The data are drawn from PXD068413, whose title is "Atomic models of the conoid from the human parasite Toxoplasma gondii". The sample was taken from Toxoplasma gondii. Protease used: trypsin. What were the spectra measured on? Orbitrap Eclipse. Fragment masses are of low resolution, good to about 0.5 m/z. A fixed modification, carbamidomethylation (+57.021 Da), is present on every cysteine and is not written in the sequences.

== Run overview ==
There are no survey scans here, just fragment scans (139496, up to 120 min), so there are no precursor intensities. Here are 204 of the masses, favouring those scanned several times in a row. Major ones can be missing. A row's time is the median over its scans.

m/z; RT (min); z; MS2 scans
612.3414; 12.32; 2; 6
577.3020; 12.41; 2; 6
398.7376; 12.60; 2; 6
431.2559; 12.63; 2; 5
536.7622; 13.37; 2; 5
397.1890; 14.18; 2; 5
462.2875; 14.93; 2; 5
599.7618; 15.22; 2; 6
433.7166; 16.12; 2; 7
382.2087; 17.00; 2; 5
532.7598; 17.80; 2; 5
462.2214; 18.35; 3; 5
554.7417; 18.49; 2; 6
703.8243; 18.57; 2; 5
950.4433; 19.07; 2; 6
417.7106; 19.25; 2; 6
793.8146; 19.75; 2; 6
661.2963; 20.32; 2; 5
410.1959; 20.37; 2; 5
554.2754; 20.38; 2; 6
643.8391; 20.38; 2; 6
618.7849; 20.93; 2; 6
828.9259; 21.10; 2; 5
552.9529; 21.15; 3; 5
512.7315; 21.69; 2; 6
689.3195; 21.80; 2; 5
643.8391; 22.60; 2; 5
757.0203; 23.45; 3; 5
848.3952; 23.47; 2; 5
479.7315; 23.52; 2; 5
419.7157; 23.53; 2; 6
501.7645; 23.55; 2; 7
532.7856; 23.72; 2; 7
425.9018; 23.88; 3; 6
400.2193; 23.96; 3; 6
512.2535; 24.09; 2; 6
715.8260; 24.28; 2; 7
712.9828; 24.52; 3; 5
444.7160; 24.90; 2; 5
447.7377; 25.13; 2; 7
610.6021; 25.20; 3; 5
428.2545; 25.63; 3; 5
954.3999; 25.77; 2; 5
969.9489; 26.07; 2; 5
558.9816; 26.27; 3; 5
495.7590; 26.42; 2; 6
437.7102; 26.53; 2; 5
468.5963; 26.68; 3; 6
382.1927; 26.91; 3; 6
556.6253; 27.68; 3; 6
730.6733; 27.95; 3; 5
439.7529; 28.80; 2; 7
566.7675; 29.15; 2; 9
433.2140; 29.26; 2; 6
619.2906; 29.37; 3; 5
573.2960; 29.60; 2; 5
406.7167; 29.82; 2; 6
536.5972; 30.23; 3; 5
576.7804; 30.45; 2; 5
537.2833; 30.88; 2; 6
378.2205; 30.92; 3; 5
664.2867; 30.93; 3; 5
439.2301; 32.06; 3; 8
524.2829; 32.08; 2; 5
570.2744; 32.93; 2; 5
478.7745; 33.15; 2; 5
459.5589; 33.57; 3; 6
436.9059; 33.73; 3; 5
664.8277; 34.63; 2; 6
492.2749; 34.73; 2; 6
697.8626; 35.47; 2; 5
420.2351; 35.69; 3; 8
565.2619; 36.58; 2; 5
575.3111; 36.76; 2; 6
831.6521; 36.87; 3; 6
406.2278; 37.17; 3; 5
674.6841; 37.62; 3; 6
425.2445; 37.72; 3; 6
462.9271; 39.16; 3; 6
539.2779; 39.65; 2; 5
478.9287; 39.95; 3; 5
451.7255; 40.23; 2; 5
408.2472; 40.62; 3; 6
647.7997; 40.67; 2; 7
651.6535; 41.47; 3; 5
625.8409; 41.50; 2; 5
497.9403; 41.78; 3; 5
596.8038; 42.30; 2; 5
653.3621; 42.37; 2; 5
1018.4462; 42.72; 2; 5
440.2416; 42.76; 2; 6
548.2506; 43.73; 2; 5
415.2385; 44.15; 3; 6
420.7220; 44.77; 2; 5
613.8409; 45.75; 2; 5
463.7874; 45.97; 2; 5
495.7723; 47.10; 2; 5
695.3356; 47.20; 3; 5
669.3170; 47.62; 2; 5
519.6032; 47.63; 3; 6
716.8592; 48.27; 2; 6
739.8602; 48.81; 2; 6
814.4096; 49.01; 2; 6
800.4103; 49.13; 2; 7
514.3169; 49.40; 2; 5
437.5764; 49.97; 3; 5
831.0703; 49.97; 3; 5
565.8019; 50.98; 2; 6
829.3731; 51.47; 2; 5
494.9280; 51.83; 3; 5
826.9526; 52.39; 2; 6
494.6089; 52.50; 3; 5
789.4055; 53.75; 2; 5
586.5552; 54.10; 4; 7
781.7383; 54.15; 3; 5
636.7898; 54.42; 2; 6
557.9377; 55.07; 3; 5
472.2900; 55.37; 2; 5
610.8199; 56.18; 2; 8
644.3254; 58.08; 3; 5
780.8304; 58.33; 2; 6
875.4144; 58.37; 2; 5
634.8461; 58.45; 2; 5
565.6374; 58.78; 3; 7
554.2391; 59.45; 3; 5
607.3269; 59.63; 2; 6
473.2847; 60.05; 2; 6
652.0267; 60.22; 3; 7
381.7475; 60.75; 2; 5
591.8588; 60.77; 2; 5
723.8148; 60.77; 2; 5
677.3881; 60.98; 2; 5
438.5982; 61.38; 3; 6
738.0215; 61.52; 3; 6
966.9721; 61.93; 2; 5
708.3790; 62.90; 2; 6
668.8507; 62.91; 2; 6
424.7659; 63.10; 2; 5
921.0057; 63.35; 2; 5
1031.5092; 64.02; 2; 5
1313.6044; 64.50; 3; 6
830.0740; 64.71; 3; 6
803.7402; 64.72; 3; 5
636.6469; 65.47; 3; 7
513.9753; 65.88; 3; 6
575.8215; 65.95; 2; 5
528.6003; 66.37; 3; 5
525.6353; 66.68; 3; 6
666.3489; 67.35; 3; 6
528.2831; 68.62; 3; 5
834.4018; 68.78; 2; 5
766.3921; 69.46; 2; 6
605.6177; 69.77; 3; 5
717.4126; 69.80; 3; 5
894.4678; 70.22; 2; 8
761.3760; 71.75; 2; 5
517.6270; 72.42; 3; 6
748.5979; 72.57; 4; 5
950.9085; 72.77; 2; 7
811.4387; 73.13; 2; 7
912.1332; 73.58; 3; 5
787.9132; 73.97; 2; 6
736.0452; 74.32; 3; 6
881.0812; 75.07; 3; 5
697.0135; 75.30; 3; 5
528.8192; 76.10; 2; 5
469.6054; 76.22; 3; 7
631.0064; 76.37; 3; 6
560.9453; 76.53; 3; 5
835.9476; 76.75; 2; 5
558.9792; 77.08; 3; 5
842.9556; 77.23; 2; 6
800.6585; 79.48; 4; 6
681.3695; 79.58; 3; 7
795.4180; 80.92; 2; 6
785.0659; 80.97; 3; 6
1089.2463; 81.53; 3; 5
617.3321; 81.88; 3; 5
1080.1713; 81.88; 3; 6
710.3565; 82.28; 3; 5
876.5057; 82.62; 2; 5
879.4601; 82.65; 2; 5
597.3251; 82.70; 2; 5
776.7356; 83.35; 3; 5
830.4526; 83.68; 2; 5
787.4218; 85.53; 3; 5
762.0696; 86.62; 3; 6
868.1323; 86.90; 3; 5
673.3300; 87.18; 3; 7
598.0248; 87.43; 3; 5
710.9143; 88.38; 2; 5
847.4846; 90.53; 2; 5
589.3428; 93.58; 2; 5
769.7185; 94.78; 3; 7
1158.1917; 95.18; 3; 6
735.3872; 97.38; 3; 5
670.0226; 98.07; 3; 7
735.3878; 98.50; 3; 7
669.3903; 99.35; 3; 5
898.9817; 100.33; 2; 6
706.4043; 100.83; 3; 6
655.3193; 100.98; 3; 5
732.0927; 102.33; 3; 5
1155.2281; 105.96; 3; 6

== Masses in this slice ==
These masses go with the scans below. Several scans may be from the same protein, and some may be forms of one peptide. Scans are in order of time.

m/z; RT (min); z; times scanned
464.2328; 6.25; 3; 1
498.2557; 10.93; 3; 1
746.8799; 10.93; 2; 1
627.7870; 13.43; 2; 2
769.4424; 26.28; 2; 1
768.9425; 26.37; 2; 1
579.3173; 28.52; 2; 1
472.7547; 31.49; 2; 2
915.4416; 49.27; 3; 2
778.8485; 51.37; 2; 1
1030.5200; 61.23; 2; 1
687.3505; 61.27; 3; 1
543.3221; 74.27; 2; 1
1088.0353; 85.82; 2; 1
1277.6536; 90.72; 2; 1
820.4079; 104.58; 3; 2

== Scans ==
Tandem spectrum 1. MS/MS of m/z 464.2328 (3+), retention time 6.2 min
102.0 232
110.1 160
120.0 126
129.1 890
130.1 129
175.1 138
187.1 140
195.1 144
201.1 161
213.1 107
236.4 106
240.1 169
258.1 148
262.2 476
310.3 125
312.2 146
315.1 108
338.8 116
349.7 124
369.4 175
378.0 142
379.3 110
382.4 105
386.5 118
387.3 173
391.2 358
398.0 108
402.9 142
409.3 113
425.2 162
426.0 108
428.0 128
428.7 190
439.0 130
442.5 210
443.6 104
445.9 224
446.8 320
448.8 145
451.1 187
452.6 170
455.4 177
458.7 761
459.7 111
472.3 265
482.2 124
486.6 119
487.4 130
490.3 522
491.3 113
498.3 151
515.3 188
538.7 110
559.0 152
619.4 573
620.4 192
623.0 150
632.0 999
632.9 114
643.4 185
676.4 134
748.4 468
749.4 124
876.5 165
Fragment matches: 175.1 (y1+ +R), 262.2 (y2+ +S), 391.2 (y3+ +E), 490.3 (y4+ +V), 619.4 (y5+ +E), 310.3 (y5++), 748.4 (y6+ +E), 876.5 (y7+ +K), 439.0 (y7++), 632.0 (y11++), 315.1 (b3+ +KGE), 515.3 (b5+ +AE), 643.4 (b6+ +K), 472.3 (y4-H2O+), 498.3 (b5-NH3+), 442.5 (b8-H2O++), 491.3 (y4+ isotope), 620.4 (y5+ isotope), 749.4 (y6+ isotope)
First choice: KGEAEKEEVESR (99%)
From: Gpi16 subunit, GPI transamidase component protein (TGRH88_057610, A0A7J6JSP7)

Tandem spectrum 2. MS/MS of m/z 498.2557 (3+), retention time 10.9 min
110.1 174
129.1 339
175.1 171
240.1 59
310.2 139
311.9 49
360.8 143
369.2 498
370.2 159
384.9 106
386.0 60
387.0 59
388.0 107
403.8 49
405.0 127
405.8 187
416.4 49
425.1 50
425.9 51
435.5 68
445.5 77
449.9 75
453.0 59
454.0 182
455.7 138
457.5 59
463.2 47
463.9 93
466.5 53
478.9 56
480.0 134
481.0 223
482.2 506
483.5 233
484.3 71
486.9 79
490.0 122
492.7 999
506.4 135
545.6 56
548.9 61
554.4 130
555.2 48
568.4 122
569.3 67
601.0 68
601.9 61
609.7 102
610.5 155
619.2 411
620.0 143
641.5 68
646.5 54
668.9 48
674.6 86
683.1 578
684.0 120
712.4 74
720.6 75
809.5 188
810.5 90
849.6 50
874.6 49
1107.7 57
Fragment matches: 175.1 (y1+ +R), 369.2 (y3+ +GH), 482.2 (y4+ +I), 619.2 (y5+ +H), 310.2 (y5++), 360.8 (y6++ +T), 849.6 (y7+ +E), 425.1 (y7++), 490.0 (y8++ +E), 683.1 (y11++ +KEE), 455.7 (y11+++), 129.1 (b2++ +KK), 506.4 (b8++), 609.7 (y10-H2O++), 240.1 (b2-NH3+), 110.1 (immonium H), 370.2 (y3+ isotope), 620.0 (y5+ isotope)
First choice: KKEEEETHIGHR (99%)
From: Erythrocyte membrane pfemp3, related protein (TGME49_268580, S8G906)

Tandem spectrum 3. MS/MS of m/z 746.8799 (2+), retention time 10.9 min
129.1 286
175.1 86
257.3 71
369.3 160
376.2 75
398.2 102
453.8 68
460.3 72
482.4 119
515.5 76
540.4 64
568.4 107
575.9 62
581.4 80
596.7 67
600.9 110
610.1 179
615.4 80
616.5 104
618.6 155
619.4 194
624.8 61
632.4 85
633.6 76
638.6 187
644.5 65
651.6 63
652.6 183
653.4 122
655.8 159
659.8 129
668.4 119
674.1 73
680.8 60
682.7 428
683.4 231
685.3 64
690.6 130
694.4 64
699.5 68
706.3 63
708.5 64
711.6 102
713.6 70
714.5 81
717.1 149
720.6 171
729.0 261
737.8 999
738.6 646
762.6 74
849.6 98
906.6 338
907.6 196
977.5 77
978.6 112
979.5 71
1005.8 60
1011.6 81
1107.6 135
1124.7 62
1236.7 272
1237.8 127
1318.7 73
Same neutral mass as scan 2, at another charge and at about the same time. The peaks in common include scan 2's y1+, y4+, y5+, y7+ and y11++.
Fragment matches: 175.1 (y1+ +R), 482.4 (y4+ +IGH), 619.4 (y5+ +H), 720.6 (y6+ +T), 849.6 (y7+ +E), 978.6 (y8+ +E), 1107.6 (y9+ +E), 1236.7 (y10+ +E), 682.7 (y11++ +K), 257.3 (b2+ +KK), 515.5 (b4+ +EE), 644.5 (b5+ +E), 1011.6 (b8+ +ETH), 1124.7 (b9+ +I), 1318.7 (b11+ +GH), 610.1 (y10-H2O++), 674.1 (y11-H2O++), 616.5 (a5+), 369.3 (y3+ or b3-NH3+), 737.8 (prec-H2O++), 979.5 (y8+ isotope), 1237.8 (y10+ isotope)
First choice: KKEEEETHIGHR (99%)
From: Erythrocyte membrane pfemp3, related protein (TGME49_268580, S8G906)

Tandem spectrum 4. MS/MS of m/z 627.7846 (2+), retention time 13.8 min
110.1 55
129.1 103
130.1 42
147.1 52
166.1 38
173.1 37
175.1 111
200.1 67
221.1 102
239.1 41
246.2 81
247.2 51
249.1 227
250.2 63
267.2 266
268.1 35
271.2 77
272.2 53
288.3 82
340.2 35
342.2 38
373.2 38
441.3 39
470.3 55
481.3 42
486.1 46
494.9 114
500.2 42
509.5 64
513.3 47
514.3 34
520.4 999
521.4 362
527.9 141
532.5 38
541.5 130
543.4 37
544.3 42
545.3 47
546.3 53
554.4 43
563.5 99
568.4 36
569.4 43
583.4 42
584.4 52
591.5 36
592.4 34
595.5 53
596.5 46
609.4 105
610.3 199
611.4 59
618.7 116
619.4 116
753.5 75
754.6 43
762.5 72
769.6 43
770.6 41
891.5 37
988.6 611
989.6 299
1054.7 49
Fragment matches: 175.1 (y1+ +R), 288.3 (y2+ +I), 546.3 (y4+ +EE), 762.5 (y6+ +TD), 891.5 (y7+ +E), 988.6 (y8+ +P), 494.9 (y8++), 563.5 (y9++ +H), 267.2 (b2+ +EH), 271.2 (y2-NH3+), 249.1 (b2-H2O+), 239.1 (a2+), 618.7 (prec-H2O++), 110.1 (immonium H), 989.6 (y8+ isotope)
First choice: EHPETDEEIR (99%)
From: Erythrocyte membrane pfemp3, related protein (TGME49_268580, S8G906)

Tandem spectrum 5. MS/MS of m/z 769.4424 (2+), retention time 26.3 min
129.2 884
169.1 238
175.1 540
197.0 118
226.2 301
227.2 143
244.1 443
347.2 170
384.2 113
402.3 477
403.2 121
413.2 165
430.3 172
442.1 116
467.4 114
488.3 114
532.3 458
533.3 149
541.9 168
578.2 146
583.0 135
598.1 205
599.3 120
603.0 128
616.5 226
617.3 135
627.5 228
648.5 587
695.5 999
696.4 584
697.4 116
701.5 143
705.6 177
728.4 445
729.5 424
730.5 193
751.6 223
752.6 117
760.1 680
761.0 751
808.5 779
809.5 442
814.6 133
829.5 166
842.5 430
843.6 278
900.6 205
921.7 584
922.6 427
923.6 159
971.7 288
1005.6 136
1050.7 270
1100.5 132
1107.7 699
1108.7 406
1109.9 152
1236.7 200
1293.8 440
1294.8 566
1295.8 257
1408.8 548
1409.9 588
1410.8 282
Fragment matches: 402.3 (y4+), 728.4 (y8+), 829.5 (y9+ +T), 900.6 (y10+ +A), 971.7 (y11+ +A), 648.5 (y14++ +PVQ), 1408.8 (y15+ +L), 129.2 (y1-H2O+), 384.2 (y4-H2O+), 760.1 (prec-H2O++), 403.2 (y4+ isotope), 1409.9 (y15+ isotope)
First choice: KLPVQAATPASAPGTK selected as M+1 (99%)
From: Erythrocyte membrane pfemp3, related protein (TGME49_268580, S8G906)

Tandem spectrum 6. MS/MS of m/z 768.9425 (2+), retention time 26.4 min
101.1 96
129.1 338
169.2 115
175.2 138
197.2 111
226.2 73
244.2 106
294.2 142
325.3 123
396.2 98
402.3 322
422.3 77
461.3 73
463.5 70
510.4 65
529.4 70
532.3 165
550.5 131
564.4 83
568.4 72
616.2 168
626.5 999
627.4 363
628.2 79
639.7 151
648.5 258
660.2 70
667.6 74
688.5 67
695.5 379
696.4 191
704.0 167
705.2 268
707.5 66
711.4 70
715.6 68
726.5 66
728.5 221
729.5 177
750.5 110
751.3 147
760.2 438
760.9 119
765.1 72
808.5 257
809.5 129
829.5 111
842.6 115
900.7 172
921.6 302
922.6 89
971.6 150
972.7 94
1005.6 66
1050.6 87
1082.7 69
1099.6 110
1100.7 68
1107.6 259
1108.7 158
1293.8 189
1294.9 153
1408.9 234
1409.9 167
Fragment matches: 402.3 (y4+), 728.5 (y8+), 829.5 (y9+ +T), 971.6 (y11+ +AA), 1099.6 (y12+ +Q), 550.5 (y12++), 648.5 (y14++ +PV), 1408.9 (y15+ +L), 705.2 (y15++), 568.4 (b12++), 129.1 (y1-H2O+), 711.4 (y8-NH3+), 1082.7 (y12-NH3+), 101.1 (a1+), 760.2 (prec-H2O++), 972.7 (y11+ isotope), 1100.7 (y12+ isotope), 1409.9 (y15+ isotope)
First choice: KLPVQAATPASAPGTK (99%)
From: Erythrocyte membrane pfemp3, related protein (TGME49_268580, S8G906)

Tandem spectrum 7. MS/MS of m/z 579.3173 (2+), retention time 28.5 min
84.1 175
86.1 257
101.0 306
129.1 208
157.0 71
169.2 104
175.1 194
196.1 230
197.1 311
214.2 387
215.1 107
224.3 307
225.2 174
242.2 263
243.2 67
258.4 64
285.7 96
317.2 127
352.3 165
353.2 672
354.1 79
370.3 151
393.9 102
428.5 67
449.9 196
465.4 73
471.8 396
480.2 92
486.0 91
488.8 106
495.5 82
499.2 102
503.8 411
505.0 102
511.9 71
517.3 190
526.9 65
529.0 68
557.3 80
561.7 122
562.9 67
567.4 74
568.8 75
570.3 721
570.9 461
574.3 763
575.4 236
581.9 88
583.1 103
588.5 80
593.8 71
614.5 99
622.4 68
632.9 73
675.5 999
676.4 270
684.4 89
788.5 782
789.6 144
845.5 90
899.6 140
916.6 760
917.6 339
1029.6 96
Fragment matches: 175.1 (y1+ +R), 317.2 (y3+ +AA), 517.3 (y5+ +AE), 574.3 (y6+ +G), 675.5 (y7+ +T), 788.5 (y8+ +L), 916.6 (y9+ +Q), 1029.6 (y10+ +L), 242.2 (b2+ +QL), 370.3 (b3+ +Q), 157.0 (y1-H2O+), 557.3 (y6-NH3+), 449.9 (y9-H2O++), 224.3 (b2-H2O+), 352.3 (b3-H2O+), 353.2 (b3-NH3+), 465.4 (b4-H2O+), 567.4 (b5-NH3+), 101.0 (a1+), 214.2 (a2+), 684.4 (a7+), 570.3 (prec-H2O++), 86.1 (immonium L/I), 354.1 (b3-NH3+ isotope), 575.4 (y6+ isotope), 676.4 (y7+ isotope), 789.6 (y8+ isotope), 917.6 (y9+ isotope)
First choice: QLQLTGAEAAR (99%)
From: Gpi16 subunit, GPI transamidase component protein (TGRH88_057610, A0A7J6JSP7)

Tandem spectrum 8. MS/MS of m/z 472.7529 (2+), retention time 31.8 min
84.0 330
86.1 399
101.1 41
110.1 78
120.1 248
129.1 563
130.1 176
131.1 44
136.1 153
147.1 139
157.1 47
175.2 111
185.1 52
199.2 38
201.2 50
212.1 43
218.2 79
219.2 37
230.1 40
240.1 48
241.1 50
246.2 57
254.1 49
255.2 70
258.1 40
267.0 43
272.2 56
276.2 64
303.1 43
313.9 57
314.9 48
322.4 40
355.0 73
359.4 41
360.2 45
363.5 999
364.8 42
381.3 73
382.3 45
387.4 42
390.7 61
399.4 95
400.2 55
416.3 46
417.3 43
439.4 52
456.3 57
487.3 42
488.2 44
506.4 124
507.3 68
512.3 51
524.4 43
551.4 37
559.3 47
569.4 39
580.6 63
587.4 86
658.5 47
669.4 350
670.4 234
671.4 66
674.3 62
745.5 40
Fragment matches: -
First choice: unassigned

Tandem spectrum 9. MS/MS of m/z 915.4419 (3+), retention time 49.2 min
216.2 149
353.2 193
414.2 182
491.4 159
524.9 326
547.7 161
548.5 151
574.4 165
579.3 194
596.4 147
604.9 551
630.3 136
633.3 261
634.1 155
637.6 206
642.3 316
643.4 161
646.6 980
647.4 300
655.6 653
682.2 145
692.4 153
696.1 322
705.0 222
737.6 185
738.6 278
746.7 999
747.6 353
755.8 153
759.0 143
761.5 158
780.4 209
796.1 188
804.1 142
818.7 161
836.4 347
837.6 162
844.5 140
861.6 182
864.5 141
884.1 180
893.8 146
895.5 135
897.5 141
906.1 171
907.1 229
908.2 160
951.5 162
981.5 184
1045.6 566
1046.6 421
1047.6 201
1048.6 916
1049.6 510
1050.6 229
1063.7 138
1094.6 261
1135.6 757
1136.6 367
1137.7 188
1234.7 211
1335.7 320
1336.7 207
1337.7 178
Fragment matches: -
First choice: unknown

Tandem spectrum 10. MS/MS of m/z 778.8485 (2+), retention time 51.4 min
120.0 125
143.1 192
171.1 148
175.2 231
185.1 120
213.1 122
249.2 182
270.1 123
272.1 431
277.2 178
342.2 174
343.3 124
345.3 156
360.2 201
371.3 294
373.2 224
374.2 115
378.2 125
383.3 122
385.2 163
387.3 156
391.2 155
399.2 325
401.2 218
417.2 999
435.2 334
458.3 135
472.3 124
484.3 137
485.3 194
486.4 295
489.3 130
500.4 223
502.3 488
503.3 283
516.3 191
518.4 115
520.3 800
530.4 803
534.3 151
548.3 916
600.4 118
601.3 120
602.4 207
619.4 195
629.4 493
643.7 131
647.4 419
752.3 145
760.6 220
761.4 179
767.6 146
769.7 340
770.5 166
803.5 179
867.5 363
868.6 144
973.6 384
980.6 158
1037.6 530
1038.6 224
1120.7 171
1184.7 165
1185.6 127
Fragment matches: 175.2 (y1+ +R), 752.3 (y6+), 867.5 (y7+ +D), 980.6 (y8+ +L), 1037.6 (y9+ +G), 1184.7 (y10+ +F), 143.1 (b2+ +AA), 272.1 (b3+ +E), 373.2 (b4+ +T), 520.3 (b5+ +F), 502.3 (b5-H2O+), 345.3 (a4+), 769.7 (prec-H2O++), 120.0 (immonium F), 868.6 (y7+ isotope), 1038.6 (y9+ isotope), 1185.6 (y10+ isotope)
First choice: AAETFGLDDDTVM[Oxidation]R (99%)
From: Erythrocyte membrane pfemp3, related protein (TGME49_268580, S8G906)

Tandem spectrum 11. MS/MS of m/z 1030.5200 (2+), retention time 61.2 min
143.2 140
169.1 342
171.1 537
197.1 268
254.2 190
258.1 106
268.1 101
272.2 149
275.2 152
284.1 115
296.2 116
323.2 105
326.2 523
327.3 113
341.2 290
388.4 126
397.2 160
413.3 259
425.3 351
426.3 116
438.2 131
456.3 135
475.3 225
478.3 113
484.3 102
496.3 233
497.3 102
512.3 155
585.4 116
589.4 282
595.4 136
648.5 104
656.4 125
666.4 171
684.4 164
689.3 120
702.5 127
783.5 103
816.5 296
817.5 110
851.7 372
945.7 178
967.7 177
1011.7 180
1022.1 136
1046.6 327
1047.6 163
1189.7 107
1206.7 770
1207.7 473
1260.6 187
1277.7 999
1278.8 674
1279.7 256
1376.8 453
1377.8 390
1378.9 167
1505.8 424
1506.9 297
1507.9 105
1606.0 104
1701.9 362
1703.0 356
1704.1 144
Fragment matches: 275.2 (y2+ +QK), 388.4 (y3+ +L), 475.3 (y4+ +S), 589.4 (y5+ +N), 702.5 (y6+ +L), 816.5 (y7+ +N), 1046.6 (y9+ +TE), 1206.7 (y10+ +C), 1277.7 (y11+ +A), 1376.8 (y12+ +V), 1505.8 (y13+ +E), 1701.9 (y15+ +PV), 851.7 (y15++), 171.1 (b2+ +VA), 272.2 (b3+ +T), 456.3 (b5+ +SP), 684.4 (b7+ +VE), 783.5 (b8+ +V), 258.1 (y2-NH3+), 1189.7 (y10-NH3+), 1260.6 (y11-NH3+), 254.2 (b3-H2O+), 341.2 (b4-H2O+), 438.2 (b5-H2O+), 666.4 (b7-H2O+), 143.2 (a2+), 656.4 (a7+), 945.7 (y8+ or y17++), 817.5 (y7+ isotope), 1047.6 (y9+ isotope), 1207.7 (y10+ isotope), 1278.8 (y11+ isotope), 1377.8 (y12+ isotope), 1506.9 (y13+ isotope), 1703.0 (y15+ isotope)
First choice: VATSPVEVACTENLNSLQK (99%)
From: Gpi16 subunit, GPI transamidase component protein (TGRH88_057610, A0A7J6JSP7)

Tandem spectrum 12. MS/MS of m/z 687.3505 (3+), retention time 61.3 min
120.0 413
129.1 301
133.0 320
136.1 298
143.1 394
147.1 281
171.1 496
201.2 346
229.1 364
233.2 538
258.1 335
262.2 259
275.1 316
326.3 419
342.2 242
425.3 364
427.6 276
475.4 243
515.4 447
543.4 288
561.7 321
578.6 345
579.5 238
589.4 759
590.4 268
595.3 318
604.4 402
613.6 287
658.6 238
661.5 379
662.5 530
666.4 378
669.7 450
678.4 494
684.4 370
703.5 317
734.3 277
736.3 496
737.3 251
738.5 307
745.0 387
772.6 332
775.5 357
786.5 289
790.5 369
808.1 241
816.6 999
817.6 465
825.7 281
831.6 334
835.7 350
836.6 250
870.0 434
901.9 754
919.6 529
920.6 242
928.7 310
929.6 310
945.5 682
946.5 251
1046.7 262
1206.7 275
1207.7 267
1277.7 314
Same neutral mass as scan 11, in a different charge state and at about the same time. Recurring here: scan 11's b7+, y2+, y4+, y5+, y7+, y9+, y10+ and y11+.
Fragment matches: 147.1 (y1+ +K), 275.1 (y2+ +Q), 475.4 (y4+ +SL), 589.4 (y5+ +N), 816.6 (y7+ +NL), 945.5 (y8+ +E), 1046.7 (y9+ +T), 1206.7 (y10+ +C), 1277.7 (y11+ +A), 171.1 (b2+ +VA), 684.4 (b7+), 427.6 (b9++ +VA), 736.3 (b14++), 129.1 (y1-H2O+), 342.2 (b4-NH3+), 143.1 (a2+), 590.4 (y5+ isotope), 817.6 (y7+ isotope), 946.5 (y8+ isotope)
First choice: VATSPVEVACTENLNSLQK (99%)
From: Gpi16 subunit, GPI transamidase component protein (TGRH88_057610, A0A7J6JSP7)

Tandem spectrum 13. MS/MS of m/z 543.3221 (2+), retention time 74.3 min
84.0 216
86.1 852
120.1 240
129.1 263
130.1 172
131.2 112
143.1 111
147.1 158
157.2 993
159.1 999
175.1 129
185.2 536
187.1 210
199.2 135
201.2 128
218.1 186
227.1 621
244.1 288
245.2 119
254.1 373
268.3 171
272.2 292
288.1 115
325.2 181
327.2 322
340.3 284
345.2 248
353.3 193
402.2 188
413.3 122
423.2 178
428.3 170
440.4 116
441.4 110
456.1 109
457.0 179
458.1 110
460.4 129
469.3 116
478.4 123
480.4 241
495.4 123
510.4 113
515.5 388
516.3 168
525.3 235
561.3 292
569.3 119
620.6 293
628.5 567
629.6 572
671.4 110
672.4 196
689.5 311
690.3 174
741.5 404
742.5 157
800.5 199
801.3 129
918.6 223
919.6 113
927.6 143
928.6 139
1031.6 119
Fragment matches: 147.1 (y1+ +K), 244.1 (y2+ +P), 402.2 (y4+ +SA), 515.5 (y5+ +L), 628.5 (y6+ +L), 741.5 (y7+ +L), 927.6 (y8+ +W), 345.2 (b3+ +GTW), 129.1 (y1-H2O+), 327.2 (b3-H2O+), 440.4 (b4-H2O+), 86.1 (immonium L/I), 516.3 (y5+ isotope), 742.5 (y7+ isotope)
First choice: GTWLLLSAPK (99%)
From: Erythrocyte membrane pfemp3, related protein (TGME49_268580, S8G906)

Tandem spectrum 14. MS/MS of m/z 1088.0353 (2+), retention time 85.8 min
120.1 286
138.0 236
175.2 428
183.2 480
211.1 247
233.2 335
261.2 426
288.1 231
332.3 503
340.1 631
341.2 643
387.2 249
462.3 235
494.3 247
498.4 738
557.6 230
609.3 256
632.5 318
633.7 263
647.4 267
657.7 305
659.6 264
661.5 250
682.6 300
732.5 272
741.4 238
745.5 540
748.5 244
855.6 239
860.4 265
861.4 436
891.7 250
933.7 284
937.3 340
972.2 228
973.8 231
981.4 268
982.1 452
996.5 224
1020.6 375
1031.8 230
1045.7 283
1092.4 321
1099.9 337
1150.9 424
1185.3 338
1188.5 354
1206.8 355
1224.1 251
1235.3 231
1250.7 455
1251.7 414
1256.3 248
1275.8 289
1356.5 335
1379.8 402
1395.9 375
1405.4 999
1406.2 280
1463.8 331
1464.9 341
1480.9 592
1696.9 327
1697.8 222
Fragment matches: 175.2 (y1+ +R), 288.1 (y2+ +L), 498.4 (y4+ +PL), 661.5 (y5+ +Y), 748.5 (y6+ +S), 933.7 (y8+ +AN), 1020.6 (y9+ +S), 1250.7 (y11+ +TE), 1379.8 (y12+ +E), 1480.9 (y13+ +T), 1696.9 (y15+ +SE), 261.2 (b2+ +FL), 332.3 (b3+ +A), 462.3 (b4-NH3+), 233.2 (a2+), 1251.7 (y11+ isotope), 1697.8 (y15+ isotope)
First choice: FLAFSETETESANSYPLLR (99%)
From: Gpi16 subunit, GPI transamidase component protein (TGRH88_057610, A0A7J6JSP7)

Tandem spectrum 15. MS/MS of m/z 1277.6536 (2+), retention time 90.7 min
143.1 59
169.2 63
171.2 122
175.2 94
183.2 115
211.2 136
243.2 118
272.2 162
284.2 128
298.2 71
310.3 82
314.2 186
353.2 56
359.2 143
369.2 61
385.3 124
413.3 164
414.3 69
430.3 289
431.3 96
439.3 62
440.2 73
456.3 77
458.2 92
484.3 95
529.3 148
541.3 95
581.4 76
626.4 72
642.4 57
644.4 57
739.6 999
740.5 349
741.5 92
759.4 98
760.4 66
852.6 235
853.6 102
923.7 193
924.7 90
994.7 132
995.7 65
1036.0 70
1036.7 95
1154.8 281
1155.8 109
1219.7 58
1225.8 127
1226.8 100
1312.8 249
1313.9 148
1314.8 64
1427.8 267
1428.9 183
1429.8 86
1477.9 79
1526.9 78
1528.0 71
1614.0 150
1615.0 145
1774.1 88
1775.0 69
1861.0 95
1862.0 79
Fragment matches: 175.2 (y1+ +R), 272.2 (y2+ +P), 359.2 (y3+ +S), 430.3 (y4+ +A), 529.3 (y5+ +V), 642.4 (y6+ +L), 739.6 (y7+ +P), 852.6 (y8+ +L), 923.7 (y9+ +A), 994.7 (y10+ +A), 1154.8 (y11+ +C), 1225.8 (y12+ +A), 1312.8 (y13+ +S), 1427.8 (y14+ +D), 1526.9 (y15+ +V), 1614.0 (y16+ +S), 1774.1 (y17+ +C), 1861.0 (y18+ +S), 1036.0 (y20++ +PL), 171.2 (b2+ +AV), 284.2 (b3+ +L), 413.3 (b4+ +E), 484.3 (b5+ +A), 581.4 (b6+ +P), 143.1 (a2+), 385.3 (a4+), 456.3 (a5+), 431.3 (y4+ isotope), 740.5 (y7+ isotope), 853.6 (y8+ isotope), 924.7 (y9+ isotope), 995.7 (y10+ isotope), 1155.8 (y11+ isotope), 1226.8 (y12+ isotope), 1313.9 (y13+ isotope), 1428.9 (y14+ isotope), 1528.0 (y15+ isotope), 1615.0 (y16+ isotope), 1775.0 (y17+ isotope), 1862.0 (y18+ isotope)
First choice: AVLEAPLSCSVDSACAALPLVASPR (99%)
From: Gpi16 subunit, GPI transamidase component protein (TGRH88_057610, A0A7J6JSP7)

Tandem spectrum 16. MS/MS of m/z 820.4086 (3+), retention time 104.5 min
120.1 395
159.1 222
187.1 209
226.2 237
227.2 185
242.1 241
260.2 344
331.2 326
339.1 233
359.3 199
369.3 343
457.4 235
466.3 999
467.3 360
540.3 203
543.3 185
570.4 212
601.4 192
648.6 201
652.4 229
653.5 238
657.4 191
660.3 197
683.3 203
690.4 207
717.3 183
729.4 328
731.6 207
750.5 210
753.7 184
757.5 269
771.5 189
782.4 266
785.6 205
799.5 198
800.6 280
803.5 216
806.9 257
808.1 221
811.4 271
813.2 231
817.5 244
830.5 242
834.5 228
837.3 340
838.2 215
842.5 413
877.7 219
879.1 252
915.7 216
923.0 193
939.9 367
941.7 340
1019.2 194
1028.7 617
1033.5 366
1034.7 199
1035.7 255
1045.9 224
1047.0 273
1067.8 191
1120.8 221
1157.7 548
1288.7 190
Fragment matches: 369.3 (y3+ +PPR), 466.3 (y4+ +P), 652.4 (y5+ +W), 799.5 (y6+ +F), 1033.5 (y8+ +SF), 1120.8 (y9+ +S), 1288.7 (y11+ +PA), 260.2 (b3+ +GSD), 359.3 (b4+ +V), 757.5 (b16++), 1045.9 (b20++), 782.4 (y6-NH3+), 242.1 (b3-H2O+), 120.1 (immonium F), 159.1 (immonium W), 467.3 (y4+ isotope)
First choice: GSDVPGAIVLDM[Oxidation]PASSFFWPPPR (90%)
From: Gpi16 subunit, GPI transamidase component protein (TGRH88_057610, A0A7J6JSP7)

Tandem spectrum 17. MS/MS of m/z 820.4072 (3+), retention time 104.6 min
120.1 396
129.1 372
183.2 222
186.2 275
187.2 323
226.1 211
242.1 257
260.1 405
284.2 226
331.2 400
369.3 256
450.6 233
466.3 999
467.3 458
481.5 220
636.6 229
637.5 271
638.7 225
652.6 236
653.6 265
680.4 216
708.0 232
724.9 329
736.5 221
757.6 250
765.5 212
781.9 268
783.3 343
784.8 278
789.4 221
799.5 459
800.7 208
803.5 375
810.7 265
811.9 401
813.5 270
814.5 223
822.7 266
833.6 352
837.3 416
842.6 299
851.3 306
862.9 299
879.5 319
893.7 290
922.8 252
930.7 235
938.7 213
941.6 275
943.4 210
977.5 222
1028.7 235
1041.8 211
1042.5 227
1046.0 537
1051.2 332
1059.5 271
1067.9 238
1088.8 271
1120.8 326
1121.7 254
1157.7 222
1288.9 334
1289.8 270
The same precursor as scan 16 and at about the same time. Recurring here: that scan's b3+, b16++, b20++, y3+, y4+, y6+, y9+ and y11+.
Fragment matches: 369.3 (y3+ +PPR), 466.3 (y4+ +P), 799.5 (y6+ +FW), 1120.8 (y9+ +SSF), 1288.9 (y11+ +PA), 938.7 (y16++), 1051.2 (y19++ +PGA), 260.1 (b3+ +GSD), 757.6 (b16++), 1046.0 (b20++), 242.1 (b3-H2O+), 331.2 (a4+), 120.1 (immonium F), 1121.7 (y9+ isotope), 1289.8 (y11+ isotope)
First choice: GSDVPGAIVLDM[Oxidation]PASSFFWPPPR (90%)
From: Gpi16 subunit, GPI transamidase component protein (TGRH88_057610, A0A7J6JSP7)

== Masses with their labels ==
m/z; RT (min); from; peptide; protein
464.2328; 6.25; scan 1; KGEAEKEEVESR; Gpi16 subunit, GPI transamidase component protein (A0A7J6JSP7)
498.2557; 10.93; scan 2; KKEEEETHIGHR; Erythrocyte membrane pfemp3, related protein (S8G906)
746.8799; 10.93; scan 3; KKEEEETHIGHR; Erythrocyte membrane pfemp3, related protein (S8G906)
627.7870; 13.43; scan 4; EHPETDEEIR; Erythrocyte membrane pfemp3, related protein (S8G906)
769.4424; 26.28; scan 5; KLPVQAATPASAPGTK selected as M+1; Erythrocyte membrane pfemp3, related protein (S8G906)
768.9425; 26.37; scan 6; KLPVQAATPASAPGTK; Erythrocyte membrane pfemp3, related protein (S8G906)
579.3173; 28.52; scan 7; QLQLTGAEAAR; Gpi16 subunit, GPI transamidase component protein (A0A7J6JSP7)
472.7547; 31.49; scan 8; unlabelled; -
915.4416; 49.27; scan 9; unlabelled; -
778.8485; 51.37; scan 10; AAETFGLDDDTVM[Oxidation]R; Erythrocyte membrane pfemp3, related protein (S8G906)
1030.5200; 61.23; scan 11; VATSPVEVACTENLNSLQK; Gpi16 subunit, GPI transamidase component protein (A0A7J6JSP7)
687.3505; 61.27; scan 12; VATSPVEVACTENLNSLQK; Gpi16 subunit, GPI transamidase component protein (A0A7J6JSP7)
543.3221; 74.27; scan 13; GTWLLLSAPK; Erythrocyte membrane pfemp3, related protein (S8G906)
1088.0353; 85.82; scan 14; FLAFSETETESANSYPLLR; Gpi16 subunit, GPI transamidase component protein (A0A7J6JSP7)
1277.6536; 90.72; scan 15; AVLEAPLSCSVDSACAALPLVASPR; Gpi16 subunit, GPI transamidase component protein (A0A7J6JSP7)
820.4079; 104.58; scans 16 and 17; GSDVPGAIVLDM[Oxidation]PASSFFWPPPR; Gpi16 subunit, GPI transamidase component protein (A0A7J6JSP7)

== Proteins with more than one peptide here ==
- Scans 1, 7, 11, 12, 14, 15, 16 and 17: 6 peptides of Gpi16 subunit, GPI transamidase component protein (TGRH88_057610, A0A7J6JSP7). These scans cover residues 246-264, 293-311, 398-409, 577-587 and 640-687 of its 769 residues.
- Scans 2, 3, 4, 5, 6, 10 and 13: 5 peptides of Erythrocyte membrane pfemp3, related protein (TGME49_268580, S8G906). These scans cover residues 40-55, 255-264, 319-330 and 399-422 of its 476 residues.